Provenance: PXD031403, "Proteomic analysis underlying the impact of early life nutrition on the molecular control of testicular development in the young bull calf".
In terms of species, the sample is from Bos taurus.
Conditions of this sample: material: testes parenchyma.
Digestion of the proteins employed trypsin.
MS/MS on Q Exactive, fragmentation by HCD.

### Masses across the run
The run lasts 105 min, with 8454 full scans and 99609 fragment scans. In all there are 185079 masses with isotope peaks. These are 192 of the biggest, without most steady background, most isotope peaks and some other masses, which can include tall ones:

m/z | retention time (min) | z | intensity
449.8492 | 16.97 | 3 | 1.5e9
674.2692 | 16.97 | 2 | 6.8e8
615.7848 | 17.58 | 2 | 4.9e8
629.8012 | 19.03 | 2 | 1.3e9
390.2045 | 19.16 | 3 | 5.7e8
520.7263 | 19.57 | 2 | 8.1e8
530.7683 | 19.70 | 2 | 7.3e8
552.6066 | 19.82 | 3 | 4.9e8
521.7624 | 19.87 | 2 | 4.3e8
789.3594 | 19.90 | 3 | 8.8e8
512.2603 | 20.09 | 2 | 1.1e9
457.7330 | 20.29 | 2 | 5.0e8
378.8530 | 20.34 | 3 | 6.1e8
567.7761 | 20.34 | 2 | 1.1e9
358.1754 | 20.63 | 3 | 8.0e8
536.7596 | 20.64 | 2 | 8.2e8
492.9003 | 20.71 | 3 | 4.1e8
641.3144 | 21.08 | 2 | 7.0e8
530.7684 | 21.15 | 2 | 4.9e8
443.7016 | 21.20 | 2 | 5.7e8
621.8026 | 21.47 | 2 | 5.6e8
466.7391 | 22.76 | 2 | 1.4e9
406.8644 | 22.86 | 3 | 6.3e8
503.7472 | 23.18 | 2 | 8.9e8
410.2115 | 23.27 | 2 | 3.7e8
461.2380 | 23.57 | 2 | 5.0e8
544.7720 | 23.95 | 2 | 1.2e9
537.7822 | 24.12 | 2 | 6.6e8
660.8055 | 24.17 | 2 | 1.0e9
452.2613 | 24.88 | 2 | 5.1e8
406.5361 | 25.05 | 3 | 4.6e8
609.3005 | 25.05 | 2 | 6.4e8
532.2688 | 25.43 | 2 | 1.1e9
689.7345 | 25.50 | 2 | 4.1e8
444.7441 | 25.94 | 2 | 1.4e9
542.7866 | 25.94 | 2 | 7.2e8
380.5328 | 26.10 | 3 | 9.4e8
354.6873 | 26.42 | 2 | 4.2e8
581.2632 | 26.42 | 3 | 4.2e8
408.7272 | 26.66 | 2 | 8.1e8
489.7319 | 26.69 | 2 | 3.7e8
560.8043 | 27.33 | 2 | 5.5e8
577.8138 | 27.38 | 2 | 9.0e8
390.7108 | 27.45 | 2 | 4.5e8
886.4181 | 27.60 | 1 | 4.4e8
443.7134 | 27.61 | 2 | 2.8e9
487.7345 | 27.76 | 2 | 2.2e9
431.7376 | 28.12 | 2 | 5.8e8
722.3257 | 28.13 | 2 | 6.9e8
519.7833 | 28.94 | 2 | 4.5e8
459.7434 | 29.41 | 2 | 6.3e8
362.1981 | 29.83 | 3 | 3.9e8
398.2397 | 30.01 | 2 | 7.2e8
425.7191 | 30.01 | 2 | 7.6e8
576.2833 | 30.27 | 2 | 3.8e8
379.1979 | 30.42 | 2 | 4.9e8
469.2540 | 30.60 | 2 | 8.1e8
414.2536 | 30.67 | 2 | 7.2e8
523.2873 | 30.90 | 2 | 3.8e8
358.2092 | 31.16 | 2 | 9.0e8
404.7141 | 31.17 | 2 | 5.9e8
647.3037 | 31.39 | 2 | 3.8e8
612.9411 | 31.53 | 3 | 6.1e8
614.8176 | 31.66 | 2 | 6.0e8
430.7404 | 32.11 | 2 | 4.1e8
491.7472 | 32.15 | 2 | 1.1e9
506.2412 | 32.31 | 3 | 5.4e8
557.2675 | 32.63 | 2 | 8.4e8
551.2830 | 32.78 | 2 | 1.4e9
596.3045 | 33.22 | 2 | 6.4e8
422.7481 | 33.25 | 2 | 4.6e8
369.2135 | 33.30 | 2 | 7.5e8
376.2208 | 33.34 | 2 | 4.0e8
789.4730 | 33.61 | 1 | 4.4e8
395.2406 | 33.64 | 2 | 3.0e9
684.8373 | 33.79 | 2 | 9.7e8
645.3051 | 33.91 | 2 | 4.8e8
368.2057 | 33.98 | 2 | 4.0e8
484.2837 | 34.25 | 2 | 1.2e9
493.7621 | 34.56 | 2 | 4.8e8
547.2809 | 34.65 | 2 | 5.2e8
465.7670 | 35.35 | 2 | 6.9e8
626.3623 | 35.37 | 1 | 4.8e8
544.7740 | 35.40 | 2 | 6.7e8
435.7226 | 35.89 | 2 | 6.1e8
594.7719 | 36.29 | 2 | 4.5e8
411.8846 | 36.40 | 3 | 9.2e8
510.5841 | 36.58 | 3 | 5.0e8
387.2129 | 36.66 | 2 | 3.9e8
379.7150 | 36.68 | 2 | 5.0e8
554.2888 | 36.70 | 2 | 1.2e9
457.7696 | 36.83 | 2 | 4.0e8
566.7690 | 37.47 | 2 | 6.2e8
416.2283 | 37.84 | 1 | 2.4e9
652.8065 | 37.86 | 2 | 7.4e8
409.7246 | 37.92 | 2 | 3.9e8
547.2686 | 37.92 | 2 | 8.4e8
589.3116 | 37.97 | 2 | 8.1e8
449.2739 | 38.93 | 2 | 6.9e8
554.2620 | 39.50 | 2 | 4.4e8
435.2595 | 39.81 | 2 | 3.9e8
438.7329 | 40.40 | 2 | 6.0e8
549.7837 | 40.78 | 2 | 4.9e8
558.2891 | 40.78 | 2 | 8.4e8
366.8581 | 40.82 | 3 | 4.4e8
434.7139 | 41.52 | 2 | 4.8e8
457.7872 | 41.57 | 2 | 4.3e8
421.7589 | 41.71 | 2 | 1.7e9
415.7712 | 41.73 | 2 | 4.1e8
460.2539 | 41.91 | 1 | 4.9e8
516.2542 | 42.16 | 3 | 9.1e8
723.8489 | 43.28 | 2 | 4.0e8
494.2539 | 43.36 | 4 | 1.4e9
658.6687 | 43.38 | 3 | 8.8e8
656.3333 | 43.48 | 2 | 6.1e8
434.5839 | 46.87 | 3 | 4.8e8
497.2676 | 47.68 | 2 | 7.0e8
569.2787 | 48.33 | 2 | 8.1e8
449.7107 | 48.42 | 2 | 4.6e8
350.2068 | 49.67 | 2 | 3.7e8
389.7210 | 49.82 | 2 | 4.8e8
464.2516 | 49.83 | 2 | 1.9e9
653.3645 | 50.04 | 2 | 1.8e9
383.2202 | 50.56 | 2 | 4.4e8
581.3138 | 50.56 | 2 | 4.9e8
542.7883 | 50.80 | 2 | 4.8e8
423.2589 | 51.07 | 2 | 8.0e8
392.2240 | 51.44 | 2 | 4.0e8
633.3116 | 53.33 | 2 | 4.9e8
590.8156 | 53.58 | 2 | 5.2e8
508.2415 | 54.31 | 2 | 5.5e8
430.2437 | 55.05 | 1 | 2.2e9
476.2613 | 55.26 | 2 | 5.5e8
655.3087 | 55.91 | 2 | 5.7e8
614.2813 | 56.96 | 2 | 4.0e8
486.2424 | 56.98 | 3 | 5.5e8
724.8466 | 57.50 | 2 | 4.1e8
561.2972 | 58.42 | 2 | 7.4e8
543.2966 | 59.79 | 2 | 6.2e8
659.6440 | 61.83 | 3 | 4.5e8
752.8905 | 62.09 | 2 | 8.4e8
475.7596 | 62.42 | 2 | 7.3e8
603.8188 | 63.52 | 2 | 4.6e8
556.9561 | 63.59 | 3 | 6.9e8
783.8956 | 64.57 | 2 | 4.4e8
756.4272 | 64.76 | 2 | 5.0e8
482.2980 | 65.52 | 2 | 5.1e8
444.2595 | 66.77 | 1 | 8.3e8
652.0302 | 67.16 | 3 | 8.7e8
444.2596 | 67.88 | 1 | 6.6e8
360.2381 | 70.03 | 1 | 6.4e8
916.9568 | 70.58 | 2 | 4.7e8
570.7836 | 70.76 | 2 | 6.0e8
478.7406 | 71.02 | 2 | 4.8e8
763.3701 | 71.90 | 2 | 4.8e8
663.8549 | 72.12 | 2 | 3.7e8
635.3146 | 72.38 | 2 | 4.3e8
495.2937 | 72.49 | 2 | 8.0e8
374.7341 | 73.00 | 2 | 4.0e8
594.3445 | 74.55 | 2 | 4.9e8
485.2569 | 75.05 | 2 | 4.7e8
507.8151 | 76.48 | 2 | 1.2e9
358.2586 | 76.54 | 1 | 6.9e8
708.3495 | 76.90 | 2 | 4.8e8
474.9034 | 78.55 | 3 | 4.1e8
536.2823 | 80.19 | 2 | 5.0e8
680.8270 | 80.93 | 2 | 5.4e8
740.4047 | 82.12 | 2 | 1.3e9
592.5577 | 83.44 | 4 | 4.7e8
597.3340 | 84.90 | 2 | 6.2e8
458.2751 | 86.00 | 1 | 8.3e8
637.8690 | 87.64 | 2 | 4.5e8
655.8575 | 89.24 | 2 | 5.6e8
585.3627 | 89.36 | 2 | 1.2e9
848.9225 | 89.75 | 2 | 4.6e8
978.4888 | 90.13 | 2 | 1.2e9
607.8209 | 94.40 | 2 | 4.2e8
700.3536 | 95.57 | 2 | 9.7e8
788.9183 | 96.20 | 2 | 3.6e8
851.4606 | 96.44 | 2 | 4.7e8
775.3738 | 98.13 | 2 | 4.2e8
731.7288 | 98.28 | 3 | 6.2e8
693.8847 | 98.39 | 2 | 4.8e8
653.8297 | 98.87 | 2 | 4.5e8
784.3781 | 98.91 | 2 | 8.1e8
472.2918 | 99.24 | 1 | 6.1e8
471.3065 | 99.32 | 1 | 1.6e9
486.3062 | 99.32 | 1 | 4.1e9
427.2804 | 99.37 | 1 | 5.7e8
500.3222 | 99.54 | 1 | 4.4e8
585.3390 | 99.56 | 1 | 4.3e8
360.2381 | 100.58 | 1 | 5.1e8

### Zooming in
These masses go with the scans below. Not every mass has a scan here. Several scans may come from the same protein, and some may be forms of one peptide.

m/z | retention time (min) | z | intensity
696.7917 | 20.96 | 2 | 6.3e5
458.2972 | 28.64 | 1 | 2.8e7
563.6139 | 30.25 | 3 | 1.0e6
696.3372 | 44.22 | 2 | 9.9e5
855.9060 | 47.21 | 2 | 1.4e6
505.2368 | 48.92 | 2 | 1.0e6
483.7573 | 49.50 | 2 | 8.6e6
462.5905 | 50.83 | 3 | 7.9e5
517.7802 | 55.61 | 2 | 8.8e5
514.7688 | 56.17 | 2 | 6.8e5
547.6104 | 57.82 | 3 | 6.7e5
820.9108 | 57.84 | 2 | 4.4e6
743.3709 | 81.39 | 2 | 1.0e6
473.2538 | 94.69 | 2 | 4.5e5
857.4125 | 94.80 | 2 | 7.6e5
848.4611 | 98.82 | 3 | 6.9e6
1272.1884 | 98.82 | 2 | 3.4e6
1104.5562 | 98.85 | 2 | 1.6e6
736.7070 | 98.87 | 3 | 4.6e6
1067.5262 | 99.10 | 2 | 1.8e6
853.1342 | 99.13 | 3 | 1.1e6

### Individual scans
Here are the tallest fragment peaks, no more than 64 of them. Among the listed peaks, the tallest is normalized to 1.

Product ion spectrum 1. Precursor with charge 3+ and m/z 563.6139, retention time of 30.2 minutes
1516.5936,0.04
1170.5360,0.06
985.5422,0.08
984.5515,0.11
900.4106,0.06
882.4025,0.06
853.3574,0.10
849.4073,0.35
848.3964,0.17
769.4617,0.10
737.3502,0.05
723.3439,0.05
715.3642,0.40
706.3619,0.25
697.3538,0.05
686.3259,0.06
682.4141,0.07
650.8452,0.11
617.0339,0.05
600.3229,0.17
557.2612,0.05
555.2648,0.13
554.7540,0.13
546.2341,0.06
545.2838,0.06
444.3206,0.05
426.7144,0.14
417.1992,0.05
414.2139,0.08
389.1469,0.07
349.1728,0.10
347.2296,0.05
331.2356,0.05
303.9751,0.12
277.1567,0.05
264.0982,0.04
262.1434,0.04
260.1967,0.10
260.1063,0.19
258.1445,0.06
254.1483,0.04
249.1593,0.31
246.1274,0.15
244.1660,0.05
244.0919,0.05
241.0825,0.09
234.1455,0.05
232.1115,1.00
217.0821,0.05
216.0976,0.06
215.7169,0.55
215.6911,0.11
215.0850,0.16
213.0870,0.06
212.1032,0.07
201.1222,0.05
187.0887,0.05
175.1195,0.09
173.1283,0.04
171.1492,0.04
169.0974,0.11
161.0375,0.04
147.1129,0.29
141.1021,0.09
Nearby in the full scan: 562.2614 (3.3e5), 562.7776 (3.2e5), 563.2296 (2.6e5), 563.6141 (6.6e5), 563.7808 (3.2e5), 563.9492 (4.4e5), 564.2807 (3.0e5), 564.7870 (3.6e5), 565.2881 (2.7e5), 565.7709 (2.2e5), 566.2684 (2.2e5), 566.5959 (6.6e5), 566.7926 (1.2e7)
Peak identities:
147.1129,y1
232.1115,a2
260.1063,b2
260.1967,y2
331.2356,y3
389.1469,b3
417.1992,int(VETS)
444.3206,y4
600.3229,y11^2
650.8452,y12^2
682.4141,y6
706.3619,y13-18^2
715.3642,y13^2
769.4617,y7
984.5515,y9
Best match: C(+57.02)VETSQSQSHTLAIK
Estimated confidence: almost certain
Next best: nothing close

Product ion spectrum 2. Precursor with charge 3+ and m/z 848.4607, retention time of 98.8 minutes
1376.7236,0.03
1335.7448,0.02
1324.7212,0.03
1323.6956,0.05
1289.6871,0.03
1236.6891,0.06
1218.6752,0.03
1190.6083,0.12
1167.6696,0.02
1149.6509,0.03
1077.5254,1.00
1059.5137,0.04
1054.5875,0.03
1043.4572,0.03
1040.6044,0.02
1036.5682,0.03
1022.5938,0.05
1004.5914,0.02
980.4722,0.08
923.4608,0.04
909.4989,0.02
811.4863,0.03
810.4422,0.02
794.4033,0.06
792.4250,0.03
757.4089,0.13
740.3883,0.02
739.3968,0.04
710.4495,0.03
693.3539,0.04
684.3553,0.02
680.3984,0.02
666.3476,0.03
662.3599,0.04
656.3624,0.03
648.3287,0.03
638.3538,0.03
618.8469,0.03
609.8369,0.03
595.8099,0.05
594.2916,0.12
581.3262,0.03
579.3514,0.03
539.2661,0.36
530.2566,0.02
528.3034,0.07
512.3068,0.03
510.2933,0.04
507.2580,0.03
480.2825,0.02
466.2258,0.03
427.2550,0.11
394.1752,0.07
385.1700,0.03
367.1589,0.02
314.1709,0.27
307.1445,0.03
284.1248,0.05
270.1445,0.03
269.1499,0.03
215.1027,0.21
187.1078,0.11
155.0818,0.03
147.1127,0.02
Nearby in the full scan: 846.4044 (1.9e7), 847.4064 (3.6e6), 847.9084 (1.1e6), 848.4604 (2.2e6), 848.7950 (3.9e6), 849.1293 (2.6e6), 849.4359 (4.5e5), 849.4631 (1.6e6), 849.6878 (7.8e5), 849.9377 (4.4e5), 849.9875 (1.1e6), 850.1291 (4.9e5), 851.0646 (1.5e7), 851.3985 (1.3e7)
Peak identities:
147.1127,y1
155.0818,int(PG)
187.1078,a2
215.1027,b2
284.1248,int(PGE)
307.1445,y2
314.1709,b3
385.1700,int(PGET)
394.1752,y3
427.2550,b4
507.2580,y4
510.2933,b5-18
528.3034,b5
530.2566,y10-18^2
539.2661,y10^2
594.2916,y5
595.8099,y11^2
638.3538,b6-18
656.3624,b6
693.3539,y6
739.3968,b7-18
740.3883,b7-17
757.4089,b7
794.4033,y7
980.4722,y9
1036.5682,b10-18
1054.5875,b10
1059.5137,y10-18
1077.5254,y10
1149.6509,b11-18
1167.6696,b11
1190.6083,y11
1236.6891,b12-18
1289.6871,y12
1335.7448,b13-18
Best match: DVVLTQTPLSLSVIPGETVSISC(+57.02)K
Estimated confidence: almost certain
Next best: nothing close

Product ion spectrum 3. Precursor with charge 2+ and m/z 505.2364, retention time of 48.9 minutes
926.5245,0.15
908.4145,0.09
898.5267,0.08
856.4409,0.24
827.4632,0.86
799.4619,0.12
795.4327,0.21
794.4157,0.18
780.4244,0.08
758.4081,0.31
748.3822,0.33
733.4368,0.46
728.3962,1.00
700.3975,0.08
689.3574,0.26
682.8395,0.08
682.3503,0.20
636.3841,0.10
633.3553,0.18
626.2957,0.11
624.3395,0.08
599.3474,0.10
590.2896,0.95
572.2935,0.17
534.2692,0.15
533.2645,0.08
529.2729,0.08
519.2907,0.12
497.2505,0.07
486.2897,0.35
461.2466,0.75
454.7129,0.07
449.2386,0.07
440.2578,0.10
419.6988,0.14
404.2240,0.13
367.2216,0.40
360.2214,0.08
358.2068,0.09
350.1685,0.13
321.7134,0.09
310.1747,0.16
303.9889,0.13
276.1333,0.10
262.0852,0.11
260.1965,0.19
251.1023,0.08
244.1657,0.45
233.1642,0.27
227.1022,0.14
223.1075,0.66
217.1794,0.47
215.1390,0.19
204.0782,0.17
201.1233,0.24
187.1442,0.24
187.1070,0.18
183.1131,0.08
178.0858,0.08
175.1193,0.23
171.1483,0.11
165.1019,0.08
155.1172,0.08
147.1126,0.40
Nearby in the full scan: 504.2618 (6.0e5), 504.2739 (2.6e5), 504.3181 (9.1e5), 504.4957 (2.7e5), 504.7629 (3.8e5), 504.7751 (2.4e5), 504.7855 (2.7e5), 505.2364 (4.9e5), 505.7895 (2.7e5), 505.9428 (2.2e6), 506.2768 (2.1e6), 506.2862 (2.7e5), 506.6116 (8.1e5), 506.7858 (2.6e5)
Peak identities:
147.1126,y1
260.1965,y2
262.0852,b2
454.7129,y7^2
486.2897,y4
633.3553,y5
748.3822,y6
908.4145,y7
Best match: TC(+57.02)DFPEIK
Estimated confidence: highly likely
Next best: nothing close
Probable second peptide in the scan: TIRDLEVVEGSAAR, 3+, precursor 505.94. Ions: y1 175.1193, b2 215.1390, y4 404.2240, y5 461.2466, y6 590.2896, b5 599.3474, y7 689.3574, b6 728.3962, b7 827.4632, b8 926.5245

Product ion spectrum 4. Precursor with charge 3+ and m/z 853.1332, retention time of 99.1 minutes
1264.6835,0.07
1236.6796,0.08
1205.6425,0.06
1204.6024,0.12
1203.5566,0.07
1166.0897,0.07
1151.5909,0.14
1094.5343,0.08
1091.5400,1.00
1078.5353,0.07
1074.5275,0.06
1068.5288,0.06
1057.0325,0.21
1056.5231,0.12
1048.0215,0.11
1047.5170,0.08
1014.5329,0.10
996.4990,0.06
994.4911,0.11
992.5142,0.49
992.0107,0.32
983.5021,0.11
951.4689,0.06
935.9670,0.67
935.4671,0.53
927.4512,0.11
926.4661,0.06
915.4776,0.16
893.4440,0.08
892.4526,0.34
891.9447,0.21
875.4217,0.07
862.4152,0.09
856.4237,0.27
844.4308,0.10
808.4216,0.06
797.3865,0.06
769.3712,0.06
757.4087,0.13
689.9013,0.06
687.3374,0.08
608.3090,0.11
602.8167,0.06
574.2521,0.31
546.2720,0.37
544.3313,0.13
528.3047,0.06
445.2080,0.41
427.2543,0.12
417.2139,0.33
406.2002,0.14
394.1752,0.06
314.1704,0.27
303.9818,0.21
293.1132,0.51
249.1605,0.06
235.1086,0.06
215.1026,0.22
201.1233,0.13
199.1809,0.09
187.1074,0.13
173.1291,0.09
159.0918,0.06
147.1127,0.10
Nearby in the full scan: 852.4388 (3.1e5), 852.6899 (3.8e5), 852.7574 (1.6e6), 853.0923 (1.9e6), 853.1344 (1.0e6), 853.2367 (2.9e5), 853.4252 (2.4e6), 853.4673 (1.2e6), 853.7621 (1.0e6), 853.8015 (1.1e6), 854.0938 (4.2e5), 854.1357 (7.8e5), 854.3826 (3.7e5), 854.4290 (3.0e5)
Peak identities:
147.1127,y1
187.1074,a2
215.1026,b2
314.1704,b3
394.1752,y3
427.2543,b4
528.3047,b5
546.2720,y10^2
602.8167,y11^2
608.3090,y5
757.4087,b7
808.4216,y7
994.4911,y9
1091.5400,y10
1236.6796,b12-18
Best match: DVVLTQTPLSLSVIPGETVTISC(+57.02)K
Estimated confidence: almost certain
Next best: nothing close

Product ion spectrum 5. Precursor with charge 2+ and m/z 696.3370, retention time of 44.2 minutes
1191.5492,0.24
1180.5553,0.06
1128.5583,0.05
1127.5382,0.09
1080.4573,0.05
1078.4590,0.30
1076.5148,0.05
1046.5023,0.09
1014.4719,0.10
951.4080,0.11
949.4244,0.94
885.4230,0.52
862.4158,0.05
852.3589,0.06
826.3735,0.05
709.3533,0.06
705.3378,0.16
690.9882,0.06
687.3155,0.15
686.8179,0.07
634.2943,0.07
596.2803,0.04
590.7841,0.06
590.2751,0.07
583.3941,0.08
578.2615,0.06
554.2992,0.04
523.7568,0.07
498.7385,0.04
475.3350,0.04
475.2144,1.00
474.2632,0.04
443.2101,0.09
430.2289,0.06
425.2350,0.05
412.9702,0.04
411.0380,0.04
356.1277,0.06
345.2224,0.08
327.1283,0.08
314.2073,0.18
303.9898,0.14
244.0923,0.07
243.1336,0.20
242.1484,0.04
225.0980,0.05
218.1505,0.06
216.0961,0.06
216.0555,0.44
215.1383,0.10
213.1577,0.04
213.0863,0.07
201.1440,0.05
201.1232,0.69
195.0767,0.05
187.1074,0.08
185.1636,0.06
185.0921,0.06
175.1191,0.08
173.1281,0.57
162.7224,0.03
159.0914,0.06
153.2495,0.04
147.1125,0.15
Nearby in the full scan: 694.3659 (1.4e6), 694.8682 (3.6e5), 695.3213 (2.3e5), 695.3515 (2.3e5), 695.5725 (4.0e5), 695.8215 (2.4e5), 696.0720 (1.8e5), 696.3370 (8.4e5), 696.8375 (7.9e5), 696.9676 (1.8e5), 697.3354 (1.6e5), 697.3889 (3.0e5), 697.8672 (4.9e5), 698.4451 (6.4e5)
Peak identities:
173.1281,a2
175.1191,y1
185.1636,int(VI-28)
201.1232,b2
213.1577,int(VI)
215.1383,int(IE-28)
243.1336,int(IE)
314.2073,b3
345.2224,y3
425.2350,b4-18
474.2632,y4
475.2144,y8^2
596.2803,y10^2
634.2943,y5
687.3155,y6-18
705.3378,y6
852.3589,y7
885.4230,y8-64
949.4244,y8
1014.4719,y9-64
1078.4590,y9
1191.5492,y10
Best match: TVIEPM(+15.99)AC(+57.02)EGLR
Estimated confidence: almost certain
Next best: nothing close

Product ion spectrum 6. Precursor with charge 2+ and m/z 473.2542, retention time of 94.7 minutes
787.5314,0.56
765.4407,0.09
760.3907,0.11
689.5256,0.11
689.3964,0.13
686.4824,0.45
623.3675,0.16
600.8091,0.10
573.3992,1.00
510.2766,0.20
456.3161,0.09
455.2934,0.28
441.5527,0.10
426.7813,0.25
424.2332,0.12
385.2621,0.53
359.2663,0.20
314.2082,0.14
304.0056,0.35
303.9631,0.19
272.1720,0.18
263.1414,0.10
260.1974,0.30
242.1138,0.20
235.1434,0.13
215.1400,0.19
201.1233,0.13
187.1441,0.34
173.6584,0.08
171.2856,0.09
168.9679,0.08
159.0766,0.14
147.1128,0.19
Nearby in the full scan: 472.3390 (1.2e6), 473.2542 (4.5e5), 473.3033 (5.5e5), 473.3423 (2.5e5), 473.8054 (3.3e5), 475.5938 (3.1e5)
Peak identities: no assignments
Best match: no confident match

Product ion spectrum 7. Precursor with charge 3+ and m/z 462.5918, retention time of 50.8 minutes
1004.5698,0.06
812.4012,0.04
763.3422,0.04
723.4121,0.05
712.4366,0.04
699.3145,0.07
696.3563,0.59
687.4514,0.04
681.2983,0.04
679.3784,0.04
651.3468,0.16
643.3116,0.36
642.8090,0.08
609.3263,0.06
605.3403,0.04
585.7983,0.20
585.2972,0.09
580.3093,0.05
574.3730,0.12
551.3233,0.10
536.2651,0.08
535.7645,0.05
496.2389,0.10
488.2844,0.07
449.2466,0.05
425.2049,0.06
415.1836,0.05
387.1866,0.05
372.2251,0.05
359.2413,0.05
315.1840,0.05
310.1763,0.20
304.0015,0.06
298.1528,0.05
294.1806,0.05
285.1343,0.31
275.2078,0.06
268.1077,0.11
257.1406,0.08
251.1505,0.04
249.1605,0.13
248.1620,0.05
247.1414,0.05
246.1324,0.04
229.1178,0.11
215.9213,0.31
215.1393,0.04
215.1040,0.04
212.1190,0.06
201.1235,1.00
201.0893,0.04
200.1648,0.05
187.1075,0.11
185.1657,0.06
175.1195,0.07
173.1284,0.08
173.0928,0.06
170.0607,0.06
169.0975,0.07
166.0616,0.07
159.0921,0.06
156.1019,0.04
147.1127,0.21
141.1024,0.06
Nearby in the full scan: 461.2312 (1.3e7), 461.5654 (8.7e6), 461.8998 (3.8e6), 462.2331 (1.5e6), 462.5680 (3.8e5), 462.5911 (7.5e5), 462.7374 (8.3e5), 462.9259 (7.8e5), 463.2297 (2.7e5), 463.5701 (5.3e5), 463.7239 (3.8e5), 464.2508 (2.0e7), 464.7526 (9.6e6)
Peak identities:
147.1127,y1
159.0921,imm(W)
257.1406,a2
275.2078,y2
285.1343,b2
551.3233,y9^2
574.3730,y4
681.2983,b6-18
687.4514,y5
699.3145,b6
812.4012,b7
1004.5698,y8
Best match: FHPSTEIIWKK
Estimated confidence: almost certain
Next best: nothing close
Probable second peptide in the scan: DISLADYK, 2+, precursor 462.74. Ions: b2 229.1178, y2 310.1763, y3 425.2049, y4 496.2389, y5 609.3263, y6 696.3563

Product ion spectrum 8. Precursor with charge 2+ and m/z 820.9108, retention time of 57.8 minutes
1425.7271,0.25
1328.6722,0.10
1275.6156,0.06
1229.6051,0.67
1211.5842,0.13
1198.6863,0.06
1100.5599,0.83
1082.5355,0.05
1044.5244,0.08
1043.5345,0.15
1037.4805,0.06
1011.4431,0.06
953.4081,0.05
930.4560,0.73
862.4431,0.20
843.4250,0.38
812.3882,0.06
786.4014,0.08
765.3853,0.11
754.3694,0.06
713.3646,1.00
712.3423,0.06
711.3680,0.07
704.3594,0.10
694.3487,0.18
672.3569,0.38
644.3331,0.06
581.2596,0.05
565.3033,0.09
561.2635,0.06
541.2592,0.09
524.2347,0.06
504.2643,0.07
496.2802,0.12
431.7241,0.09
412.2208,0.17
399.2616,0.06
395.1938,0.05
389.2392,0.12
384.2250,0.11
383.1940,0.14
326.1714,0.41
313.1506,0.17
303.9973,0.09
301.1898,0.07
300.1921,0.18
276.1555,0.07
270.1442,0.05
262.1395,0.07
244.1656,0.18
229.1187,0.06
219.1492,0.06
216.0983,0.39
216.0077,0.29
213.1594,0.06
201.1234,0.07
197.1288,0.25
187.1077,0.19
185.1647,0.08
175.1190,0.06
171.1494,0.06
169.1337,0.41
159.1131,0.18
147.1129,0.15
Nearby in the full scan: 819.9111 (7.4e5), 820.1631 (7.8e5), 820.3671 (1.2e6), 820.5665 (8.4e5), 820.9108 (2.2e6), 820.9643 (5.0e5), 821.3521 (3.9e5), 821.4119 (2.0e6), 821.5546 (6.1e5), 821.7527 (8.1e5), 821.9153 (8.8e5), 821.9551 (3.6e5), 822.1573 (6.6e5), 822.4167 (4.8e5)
Peak identities:
147.1129,y1
169.1337,int(PV-28)
197.1288,int(PV)
201.1234,int(LS)
216.0983,b2
229.1187,int(VE)
276.1555,y2
313.1506,b3
326.1714,int(PVE)
383.1940,int(PVEG)
384.2250,a4
389.2392,y3
395.1938,b4-17
412.2208,b4
496.2802,int(PVEGL)
504.2643,y4
524.2347,b5-17
541.2592,b5
581.2596,b6-17
672.3569,y6
694.3487,b7-17
704.3594,y14-18^2
711.3680,b7
713.3646,y14^2
786.4014,y7
843.4250,y8
930.4560,y9
1043.5345,y10
1100.5599,y11
1211.5842,y12-18
1229.6051,y12
1328.6722,y13
1425.7271,y14
Best match: TNPVEGLSGNPADLEK
Estimated confidence: almost certain
Next best: nothing close

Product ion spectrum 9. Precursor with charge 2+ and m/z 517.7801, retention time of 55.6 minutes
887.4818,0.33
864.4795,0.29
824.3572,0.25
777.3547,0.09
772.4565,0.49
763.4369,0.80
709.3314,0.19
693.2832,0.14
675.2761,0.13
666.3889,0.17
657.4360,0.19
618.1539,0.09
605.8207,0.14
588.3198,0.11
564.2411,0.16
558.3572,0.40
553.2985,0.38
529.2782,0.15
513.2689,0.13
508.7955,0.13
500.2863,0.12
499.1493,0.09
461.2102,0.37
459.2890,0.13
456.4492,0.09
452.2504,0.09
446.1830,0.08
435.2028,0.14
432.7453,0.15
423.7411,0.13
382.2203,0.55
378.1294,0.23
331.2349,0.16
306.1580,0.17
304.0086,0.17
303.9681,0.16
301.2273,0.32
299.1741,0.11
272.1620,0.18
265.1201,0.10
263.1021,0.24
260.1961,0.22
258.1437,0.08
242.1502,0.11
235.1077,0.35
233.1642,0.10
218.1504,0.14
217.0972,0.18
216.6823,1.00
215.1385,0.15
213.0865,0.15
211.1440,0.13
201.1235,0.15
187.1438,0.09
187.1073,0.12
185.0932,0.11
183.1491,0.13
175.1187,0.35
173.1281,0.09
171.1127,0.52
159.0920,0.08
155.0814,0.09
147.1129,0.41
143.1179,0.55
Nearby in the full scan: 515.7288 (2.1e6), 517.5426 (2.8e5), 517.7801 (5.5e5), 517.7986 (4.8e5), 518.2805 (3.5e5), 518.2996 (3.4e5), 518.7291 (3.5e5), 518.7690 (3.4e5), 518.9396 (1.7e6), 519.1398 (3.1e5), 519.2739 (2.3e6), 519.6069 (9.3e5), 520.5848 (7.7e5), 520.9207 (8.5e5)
Peak identities:
147.1129,y1
235.1077,a2
260.1961,y2
263.1021,b2
331.2349,y3
378.1294,b3
459.2890,y4
558.3572,y5
657.4360,y6
772.4565,y7
887.4818,y8
Best match: FDDVVQAIK
Estimated confidence: almost certain
Next best: nothing close

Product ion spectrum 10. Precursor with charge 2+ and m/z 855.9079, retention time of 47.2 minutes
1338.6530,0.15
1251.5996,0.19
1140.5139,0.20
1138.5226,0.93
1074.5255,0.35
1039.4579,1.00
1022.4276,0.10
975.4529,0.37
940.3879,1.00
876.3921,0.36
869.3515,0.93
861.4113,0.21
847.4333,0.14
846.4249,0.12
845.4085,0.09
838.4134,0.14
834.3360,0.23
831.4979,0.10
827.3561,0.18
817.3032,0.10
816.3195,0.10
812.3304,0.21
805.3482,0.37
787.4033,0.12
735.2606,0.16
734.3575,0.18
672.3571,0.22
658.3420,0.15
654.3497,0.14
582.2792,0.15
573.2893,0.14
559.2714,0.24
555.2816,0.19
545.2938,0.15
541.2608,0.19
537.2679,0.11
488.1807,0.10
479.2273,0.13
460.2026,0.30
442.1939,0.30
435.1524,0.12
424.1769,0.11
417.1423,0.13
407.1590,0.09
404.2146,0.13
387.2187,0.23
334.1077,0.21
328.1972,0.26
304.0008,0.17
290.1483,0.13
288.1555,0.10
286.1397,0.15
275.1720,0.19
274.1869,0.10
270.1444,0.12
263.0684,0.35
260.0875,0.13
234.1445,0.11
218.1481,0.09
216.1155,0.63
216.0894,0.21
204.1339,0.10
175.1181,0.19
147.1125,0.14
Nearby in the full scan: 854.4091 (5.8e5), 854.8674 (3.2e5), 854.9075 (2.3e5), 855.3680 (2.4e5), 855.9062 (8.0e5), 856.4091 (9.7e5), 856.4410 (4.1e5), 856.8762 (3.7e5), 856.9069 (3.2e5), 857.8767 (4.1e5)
Peak identities:
147.1125,y1
234.1445,y2
260.0875,int(GDS)
270.1444,int(SSI-18)
286.1397,b3
288.1555,int(SSI)
334.1077,int(GM(+15.99)E)
442.1939,b5-18
460.2026,b5
479.2273,y4
545.2938,a6
555.2816,b6-18
573.2893,b6
654.3497,b7-18
672.3571,b7
805.3482,y8-64
812.3304,y7
869.3515,y8
876.3921,y9-64
940.3879,y9
975.4529,y10-64
1022.4276,y10-17
1039.4579,y10
1074.5255,y11-64
1138.5226,y11
1251.5996,y12
1338.6530,y13
Best match: IGDSSIVVAGGM(+15.99)ENMSK
Estimated confidence: highly likely
Next best: nothing close

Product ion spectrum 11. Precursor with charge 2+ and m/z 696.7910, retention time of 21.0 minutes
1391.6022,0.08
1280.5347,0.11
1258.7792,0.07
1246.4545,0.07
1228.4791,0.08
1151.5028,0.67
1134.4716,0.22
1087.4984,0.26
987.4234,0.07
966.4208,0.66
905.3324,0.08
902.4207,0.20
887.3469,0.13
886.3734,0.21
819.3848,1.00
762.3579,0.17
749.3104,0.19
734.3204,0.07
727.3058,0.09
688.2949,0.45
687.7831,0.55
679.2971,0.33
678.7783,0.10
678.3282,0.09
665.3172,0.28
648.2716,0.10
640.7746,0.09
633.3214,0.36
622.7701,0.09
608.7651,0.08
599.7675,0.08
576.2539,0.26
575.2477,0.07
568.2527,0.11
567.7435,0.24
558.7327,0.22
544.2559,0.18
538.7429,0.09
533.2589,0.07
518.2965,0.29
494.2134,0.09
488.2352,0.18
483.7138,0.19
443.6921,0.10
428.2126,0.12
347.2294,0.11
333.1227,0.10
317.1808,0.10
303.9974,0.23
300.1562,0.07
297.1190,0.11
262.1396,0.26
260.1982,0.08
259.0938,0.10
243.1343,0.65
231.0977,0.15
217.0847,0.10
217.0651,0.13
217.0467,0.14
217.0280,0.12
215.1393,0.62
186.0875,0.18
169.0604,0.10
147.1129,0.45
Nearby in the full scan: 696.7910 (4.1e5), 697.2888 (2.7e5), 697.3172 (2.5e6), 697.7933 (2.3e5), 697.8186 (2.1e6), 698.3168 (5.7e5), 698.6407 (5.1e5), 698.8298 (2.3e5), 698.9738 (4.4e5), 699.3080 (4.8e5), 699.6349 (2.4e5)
Peak identities:
147.1129,y1
231.0977,a2
259.0938,b2
262.1396,y2
443.6921,y7^2
488.2352,y4
494.2134,y8^2
558.7327,y9-18^2
567.7435,y9^2
648.2716,y5
687.7831,precursor-18^2
727.3058,b6-18
749.3104,y6
886.3734,y7
887.3469,b7-18
905.3324,b7
987.4234,y8
1134.4716,y9
1228.4791,b10-18
1246.4545,b10
Best match: EEFTHTC(+57.02)PEDK
Estimated confidence: almost certain
Next best: nothing close
Probable second peptide in the scan: LEGQM(+15.99)GEDGNSIK, 2+, precursor 697.32. Ions: b2 243.1343, y2 260.1982, b3 300.1562, y3 347.2294, b4 428.2126, y5 518.2965, b5 575.2477, y6 633.3214, y7 762.3579, y8 819.3848, y9 966.4208, y11 1151.5028, y12 1280.5347

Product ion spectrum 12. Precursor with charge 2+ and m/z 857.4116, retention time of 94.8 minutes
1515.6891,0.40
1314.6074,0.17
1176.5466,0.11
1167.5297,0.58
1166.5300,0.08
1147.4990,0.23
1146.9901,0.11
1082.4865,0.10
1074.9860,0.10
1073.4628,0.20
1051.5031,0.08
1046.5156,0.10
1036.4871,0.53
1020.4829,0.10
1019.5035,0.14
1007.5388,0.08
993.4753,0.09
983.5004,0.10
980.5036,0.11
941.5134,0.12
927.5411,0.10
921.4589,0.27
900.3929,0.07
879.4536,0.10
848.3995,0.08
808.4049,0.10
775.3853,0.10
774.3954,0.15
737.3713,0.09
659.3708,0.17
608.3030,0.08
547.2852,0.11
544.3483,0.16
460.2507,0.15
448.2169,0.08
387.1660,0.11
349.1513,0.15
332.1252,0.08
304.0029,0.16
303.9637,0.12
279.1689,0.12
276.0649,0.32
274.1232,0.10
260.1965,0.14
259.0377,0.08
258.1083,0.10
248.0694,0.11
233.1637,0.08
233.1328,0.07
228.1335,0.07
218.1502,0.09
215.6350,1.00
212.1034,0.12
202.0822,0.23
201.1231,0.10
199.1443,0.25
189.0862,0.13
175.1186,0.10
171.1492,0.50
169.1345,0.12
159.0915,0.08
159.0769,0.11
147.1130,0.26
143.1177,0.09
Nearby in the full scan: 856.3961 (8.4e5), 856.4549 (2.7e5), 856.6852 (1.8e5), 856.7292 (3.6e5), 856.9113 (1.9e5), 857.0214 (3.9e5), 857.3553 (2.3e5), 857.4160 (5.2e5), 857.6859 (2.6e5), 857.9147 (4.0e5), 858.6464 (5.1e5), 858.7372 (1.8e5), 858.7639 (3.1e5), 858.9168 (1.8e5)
Peak identities:
147.1130,y1
171.1492,a2
199.1443,b2
260.1965,y2
349.1513,int(SNF)
448.2169,int(VSNF)
544.3483,y5
547.2852,b5
659.3708,y6
774.3954,y7
848.3995,precursor-18^2
921.4589,y8
1036.4871,y9
1167.5297,y10
1314.6074,y11
1515.6891,y13
Best match: VVSNFMDFDDNGLLK
Estimated confidence: almost certain
Next best: nothing close

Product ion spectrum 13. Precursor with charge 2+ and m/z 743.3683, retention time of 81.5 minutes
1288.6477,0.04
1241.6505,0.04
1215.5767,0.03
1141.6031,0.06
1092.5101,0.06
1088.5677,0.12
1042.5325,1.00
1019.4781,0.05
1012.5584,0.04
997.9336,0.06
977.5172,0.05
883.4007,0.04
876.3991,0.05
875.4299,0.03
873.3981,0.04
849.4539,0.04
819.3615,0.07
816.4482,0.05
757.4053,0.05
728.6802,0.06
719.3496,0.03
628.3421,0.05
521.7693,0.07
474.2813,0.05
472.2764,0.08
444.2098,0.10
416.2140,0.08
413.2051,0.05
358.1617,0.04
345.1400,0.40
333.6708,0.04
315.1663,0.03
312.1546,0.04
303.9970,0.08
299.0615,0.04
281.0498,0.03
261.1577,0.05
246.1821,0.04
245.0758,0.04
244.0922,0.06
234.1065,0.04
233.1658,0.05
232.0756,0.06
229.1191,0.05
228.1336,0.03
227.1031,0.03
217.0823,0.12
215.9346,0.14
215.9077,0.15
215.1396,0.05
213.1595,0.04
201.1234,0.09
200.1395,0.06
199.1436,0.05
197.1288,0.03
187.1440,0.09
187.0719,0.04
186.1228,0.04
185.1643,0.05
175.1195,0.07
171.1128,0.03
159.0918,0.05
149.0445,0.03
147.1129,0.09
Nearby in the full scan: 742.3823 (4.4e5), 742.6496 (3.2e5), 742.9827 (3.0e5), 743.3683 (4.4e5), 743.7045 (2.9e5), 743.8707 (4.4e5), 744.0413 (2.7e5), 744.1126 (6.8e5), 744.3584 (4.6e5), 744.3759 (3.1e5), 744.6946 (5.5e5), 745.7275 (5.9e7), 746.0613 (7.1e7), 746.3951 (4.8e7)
Peak identities:
159.0918,imm(W)
175.1195,y1
197.1288,int(VP)
200.1395,int(QV-28)
217.0823,b2
227.1031,int(PE)
228.1336,int(QV)
244.0922,int(DQ)
345.1400,b3
416.2140,a4
444.2098,b4
474.2813,y3
521.7693,y8^2
1042.5325,y8
1141.6031,y9
Best match: TDQVPEINDWIR
Estimated confidence: almost certain
Next best: nothing close

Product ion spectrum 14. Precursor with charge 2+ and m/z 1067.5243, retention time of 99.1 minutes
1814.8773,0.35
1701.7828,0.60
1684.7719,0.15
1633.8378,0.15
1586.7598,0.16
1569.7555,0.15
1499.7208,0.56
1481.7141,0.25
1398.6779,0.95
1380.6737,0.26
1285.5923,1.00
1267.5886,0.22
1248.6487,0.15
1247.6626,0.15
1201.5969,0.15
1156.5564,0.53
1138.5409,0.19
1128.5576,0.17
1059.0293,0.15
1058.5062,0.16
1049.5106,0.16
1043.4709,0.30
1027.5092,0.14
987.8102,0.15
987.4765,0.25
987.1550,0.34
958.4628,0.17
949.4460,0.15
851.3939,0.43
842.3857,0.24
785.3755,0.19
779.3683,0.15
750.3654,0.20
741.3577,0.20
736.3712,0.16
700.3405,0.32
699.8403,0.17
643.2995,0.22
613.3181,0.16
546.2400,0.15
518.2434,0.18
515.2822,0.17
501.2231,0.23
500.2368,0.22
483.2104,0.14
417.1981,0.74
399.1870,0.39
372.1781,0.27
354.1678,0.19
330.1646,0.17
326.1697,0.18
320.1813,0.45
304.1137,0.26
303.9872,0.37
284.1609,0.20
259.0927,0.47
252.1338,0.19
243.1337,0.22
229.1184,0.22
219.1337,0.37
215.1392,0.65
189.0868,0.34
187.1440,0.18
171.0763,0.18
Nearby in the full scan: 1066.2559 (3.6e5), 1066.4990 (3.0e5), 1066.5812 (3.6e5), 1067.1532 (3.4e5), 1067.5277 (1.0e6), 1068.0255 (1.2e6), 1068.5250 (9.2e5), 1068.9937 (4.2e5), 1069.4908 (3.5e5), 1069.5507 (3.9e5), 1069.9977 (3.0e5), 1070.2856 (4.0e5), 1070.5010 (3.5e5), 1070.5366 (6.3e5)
Peak identities:
171.0763,int(TS-18)
187.1440,int(LT-28)
189.0868,int(TS)
215.1392,int(LT)
219.1337,y2
229.1184,int(DL)
243.1337,int(EL)
259.0927,b2
304.1137,int(TSD)
320.1813,y3
330.1646,int(DLT)
354.1678,b3-18
372.1781,b3
417.1981,int(LTSD)
483.2104,b4-18
501.2231,b4
643.2995,b10^2
699.8403,b11^2
736.3712,y7
741.3577,b12-18^2
750.3654,b12^2
785.3755,b13-17^2
842.3857,b14-18^2
851.3939,b14^2
949.4460,b16-18^2
958.4628,b16^2
1043.4709,b8
1058.5062,precursor-18^2
1128.5576,a9
1138.5409,b9-18
1156.5564,b9
1267.5886,b10-18
1285.5923,b10
1380.6737,b11-18
1398.6779,b11
1481.7141,b12-18
1499.7208,b12
1586.7598,b13
1633.8378,y14
1684.7719,b14-17
1701.7828,b14
1814.8773,b15
Best match: EELEEEQRIELTSDLTSL
Estimated confidence: almost certain
Next best: nothing close

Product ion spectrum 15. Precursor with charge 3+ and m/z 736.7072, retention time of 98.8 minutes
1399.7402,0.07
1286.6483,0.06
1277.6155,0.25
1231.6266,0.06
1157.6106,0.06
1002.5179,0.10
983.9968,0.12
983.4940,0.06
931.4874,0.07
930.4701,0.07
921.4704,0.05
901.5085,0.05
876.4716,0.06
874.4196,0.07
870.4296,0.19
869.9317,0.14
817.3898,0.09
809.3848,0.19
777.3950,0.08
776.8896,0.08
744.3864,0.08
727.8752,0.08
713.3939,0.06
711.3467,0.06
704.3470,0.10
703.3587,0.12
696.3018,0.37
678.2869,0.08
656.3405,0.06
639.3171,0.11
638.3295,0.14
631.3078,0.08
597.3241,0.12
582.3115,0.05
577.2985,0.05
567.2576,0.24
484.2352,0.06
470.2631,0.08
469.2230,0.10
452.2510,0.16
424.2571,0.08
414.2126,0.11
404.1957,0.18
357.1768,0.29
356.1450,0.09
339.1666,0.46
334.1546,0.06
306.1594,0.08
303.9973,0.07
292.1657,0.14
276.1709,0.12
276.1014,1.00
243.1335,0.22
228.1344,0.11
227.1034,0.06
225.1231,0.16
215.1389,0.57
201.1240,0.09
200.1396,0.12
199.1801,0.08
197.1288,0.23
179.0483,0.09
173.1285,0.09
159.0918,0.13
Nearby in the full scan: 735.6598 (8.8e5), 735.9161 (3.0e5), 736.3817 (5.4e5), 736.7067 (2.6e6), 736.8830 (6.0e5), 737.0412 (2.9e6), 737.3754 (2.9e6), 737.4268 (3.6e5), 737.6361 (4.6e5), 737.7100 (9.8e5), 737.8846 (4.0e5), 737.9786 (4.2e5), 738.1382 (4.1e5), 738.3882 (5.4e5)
Peak identities:
159.0918,imm(W)
179.0483,y1
200.1396,int(IN-28)
215.1389,a2
225.1231,b2-18
227.1034,int(PE)
228.1344,int(IN)
243.1335,b2
276.1014,y2
276.1709,int(FK)
292.1657,int(YK)
306.1594,int(WF-28)
334.1546,int(WF)
339.1666,b3-18
356.1450,int(PEE)
357.1768,b3
404.1957,y3
414.2126,int(NLW)
452.2510,b4-18
470.2631,b4
567.2576,y4
582.3115,int(PEELI)
638.3295,b5-18
639.3171,y10^2
656.3405,b5
678.2869,y5-18
696.3018,y5
703.3587,y11^2
776.8896,y12^2
777.3950,y12^2 isotope
809.3848,y6
869.9317,y13^2
870.4296,y13^2 isotope
983.4940,y15^2
983.9968,y15^2 isotope
1157.6106,b9
1277.6155,y10
1286.6483,b10
1399.7402,b11
Best match: EINLWFKPEELIEYKPC(+57.02)
Estimated confidence: almost certain
Next best: nothing close

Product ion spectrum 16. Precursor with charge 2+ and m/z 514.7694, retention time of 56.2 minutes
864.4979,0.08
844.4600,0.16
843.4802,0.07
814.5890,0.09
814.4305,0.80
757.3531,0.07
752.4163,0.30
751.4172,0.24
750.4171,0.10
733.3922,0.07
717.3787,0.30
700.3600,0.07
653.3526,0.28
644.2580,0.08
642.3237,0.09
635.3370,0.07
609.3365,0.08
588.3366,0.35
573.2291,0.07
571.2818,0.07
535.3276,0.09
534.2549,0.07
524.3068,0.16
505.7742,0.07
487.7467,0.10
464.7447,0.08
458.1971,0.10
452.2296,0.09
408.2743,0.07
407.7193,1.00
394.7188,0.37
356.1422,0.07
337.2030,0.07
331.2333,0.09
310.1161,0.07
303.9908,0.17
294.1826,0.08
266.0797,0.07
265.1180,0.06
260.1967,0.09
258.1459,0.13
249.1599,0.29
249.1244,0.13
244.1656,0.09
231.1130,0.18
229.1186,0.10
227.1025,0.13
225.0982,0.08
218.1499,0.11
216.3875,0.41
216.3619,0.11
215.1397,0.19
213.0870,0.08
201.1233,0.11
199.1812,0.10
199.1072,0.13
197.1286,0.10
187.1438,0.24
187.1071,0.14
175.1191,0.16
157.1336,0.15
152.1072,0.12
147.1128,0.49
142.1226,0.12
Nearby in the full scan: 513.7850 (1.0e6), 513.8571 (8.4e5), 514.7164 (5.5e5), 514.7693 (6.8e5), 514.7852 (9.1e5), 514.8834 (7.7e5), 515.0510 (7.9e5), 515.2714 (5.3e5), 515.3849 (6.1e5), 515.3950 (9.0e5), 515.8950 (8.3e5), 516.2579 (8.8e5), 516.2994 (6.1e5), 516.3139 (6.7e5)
Peak identities:
147.1128,y1
249.1244,a2
260.1967,y2
524.3068,y4
635.3370,y5-18
653.3526,y5
752.4163,y6
Best match: EFVETYIK
Estimated confidence: highly likely
Next best: nothing close

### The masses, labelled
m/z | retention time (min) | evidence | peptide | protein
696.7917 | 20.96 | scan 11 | EEFTHTC(+57.02)PEDK | CLIC2
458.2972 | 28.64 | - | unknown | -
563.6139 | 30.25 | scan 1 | C(+57.02)VETSQSQSHTLAIK | ELP2
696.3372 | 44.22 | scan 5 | TVIEPM(+15.99)AC(+57.02)EGLR | ATP2B4
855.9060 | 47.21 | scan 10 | IGDSSIVVAGGM(+15.99)ENMSK | ACAT2
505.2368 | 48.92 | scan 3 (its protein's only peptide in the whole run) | TC(+57.02)DFPEIK | Sushi domain-containing protein (A0A3Q1LSC6) (rests on one peptide)
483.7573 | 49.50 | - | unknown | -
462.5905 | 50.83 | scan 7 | FHPSTEIIWKK | CD58
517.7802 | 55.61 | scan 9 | FDDVVQAIK | PLCG2
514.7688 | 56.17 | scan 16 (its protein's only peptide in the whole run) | EFVETYIK | VPS50 (rests on one peptide)
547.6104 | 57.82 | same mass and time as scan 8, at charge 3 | TNPVEGLSGNPADLEK | ATP2B4
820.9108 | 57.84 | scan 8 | TNPVEGLSGNPADLEK | ATP2B4
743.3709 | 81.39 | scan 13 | TDQVPEINDWIR | ELP2
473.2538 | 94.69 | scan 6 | unknown | -
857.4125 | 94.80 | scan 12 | VVSNFMDFDDNGLLK | 5'-nucleotidase (A0A3Q1MUV7)
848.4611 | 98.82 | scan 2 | DVVLTQTPLSLSVIPGETVSISC(+57.02)K | a variant or close relative of IGK
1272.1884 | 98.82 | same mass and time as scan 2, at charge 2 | DVVLTQTPLSLSVIPGETVSISC(+57.02)K | a variant or close relative of IGK
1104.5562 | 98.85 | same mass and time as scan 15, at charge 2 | EINLWFKPEELIEYKPC(+57.02) | NME2
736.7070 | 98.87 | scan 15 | EINLWFKPEELIEYKPC(+57.02) | NME2
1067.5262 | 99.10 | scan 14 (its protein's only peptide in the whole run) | EELEEEQRIELTSDLTSL | MXRA7 (rests on one peptide)
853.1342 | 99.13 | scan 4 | DVVLTQTPLSLSVIPGETVTISC(+57.02)K | IGK

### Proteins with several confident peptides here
- Scans 1 and 13: 2 peptides of Elongator complex protein 2 (ELP2, E1BEP7). These scans cover residues 758-784 of its 827 residues.
- Scans 2 and 4: 2 peptides of IGK protein (IGK, Q05B55) or of its close relatives.
- Scans 5 and 8: 2 peptides of Plasma membrane calcium-transporting ATPase 4 (ATP2B4, D3K0R6). These scans cover residues 60-75 and 625-636 of its 1207 residues.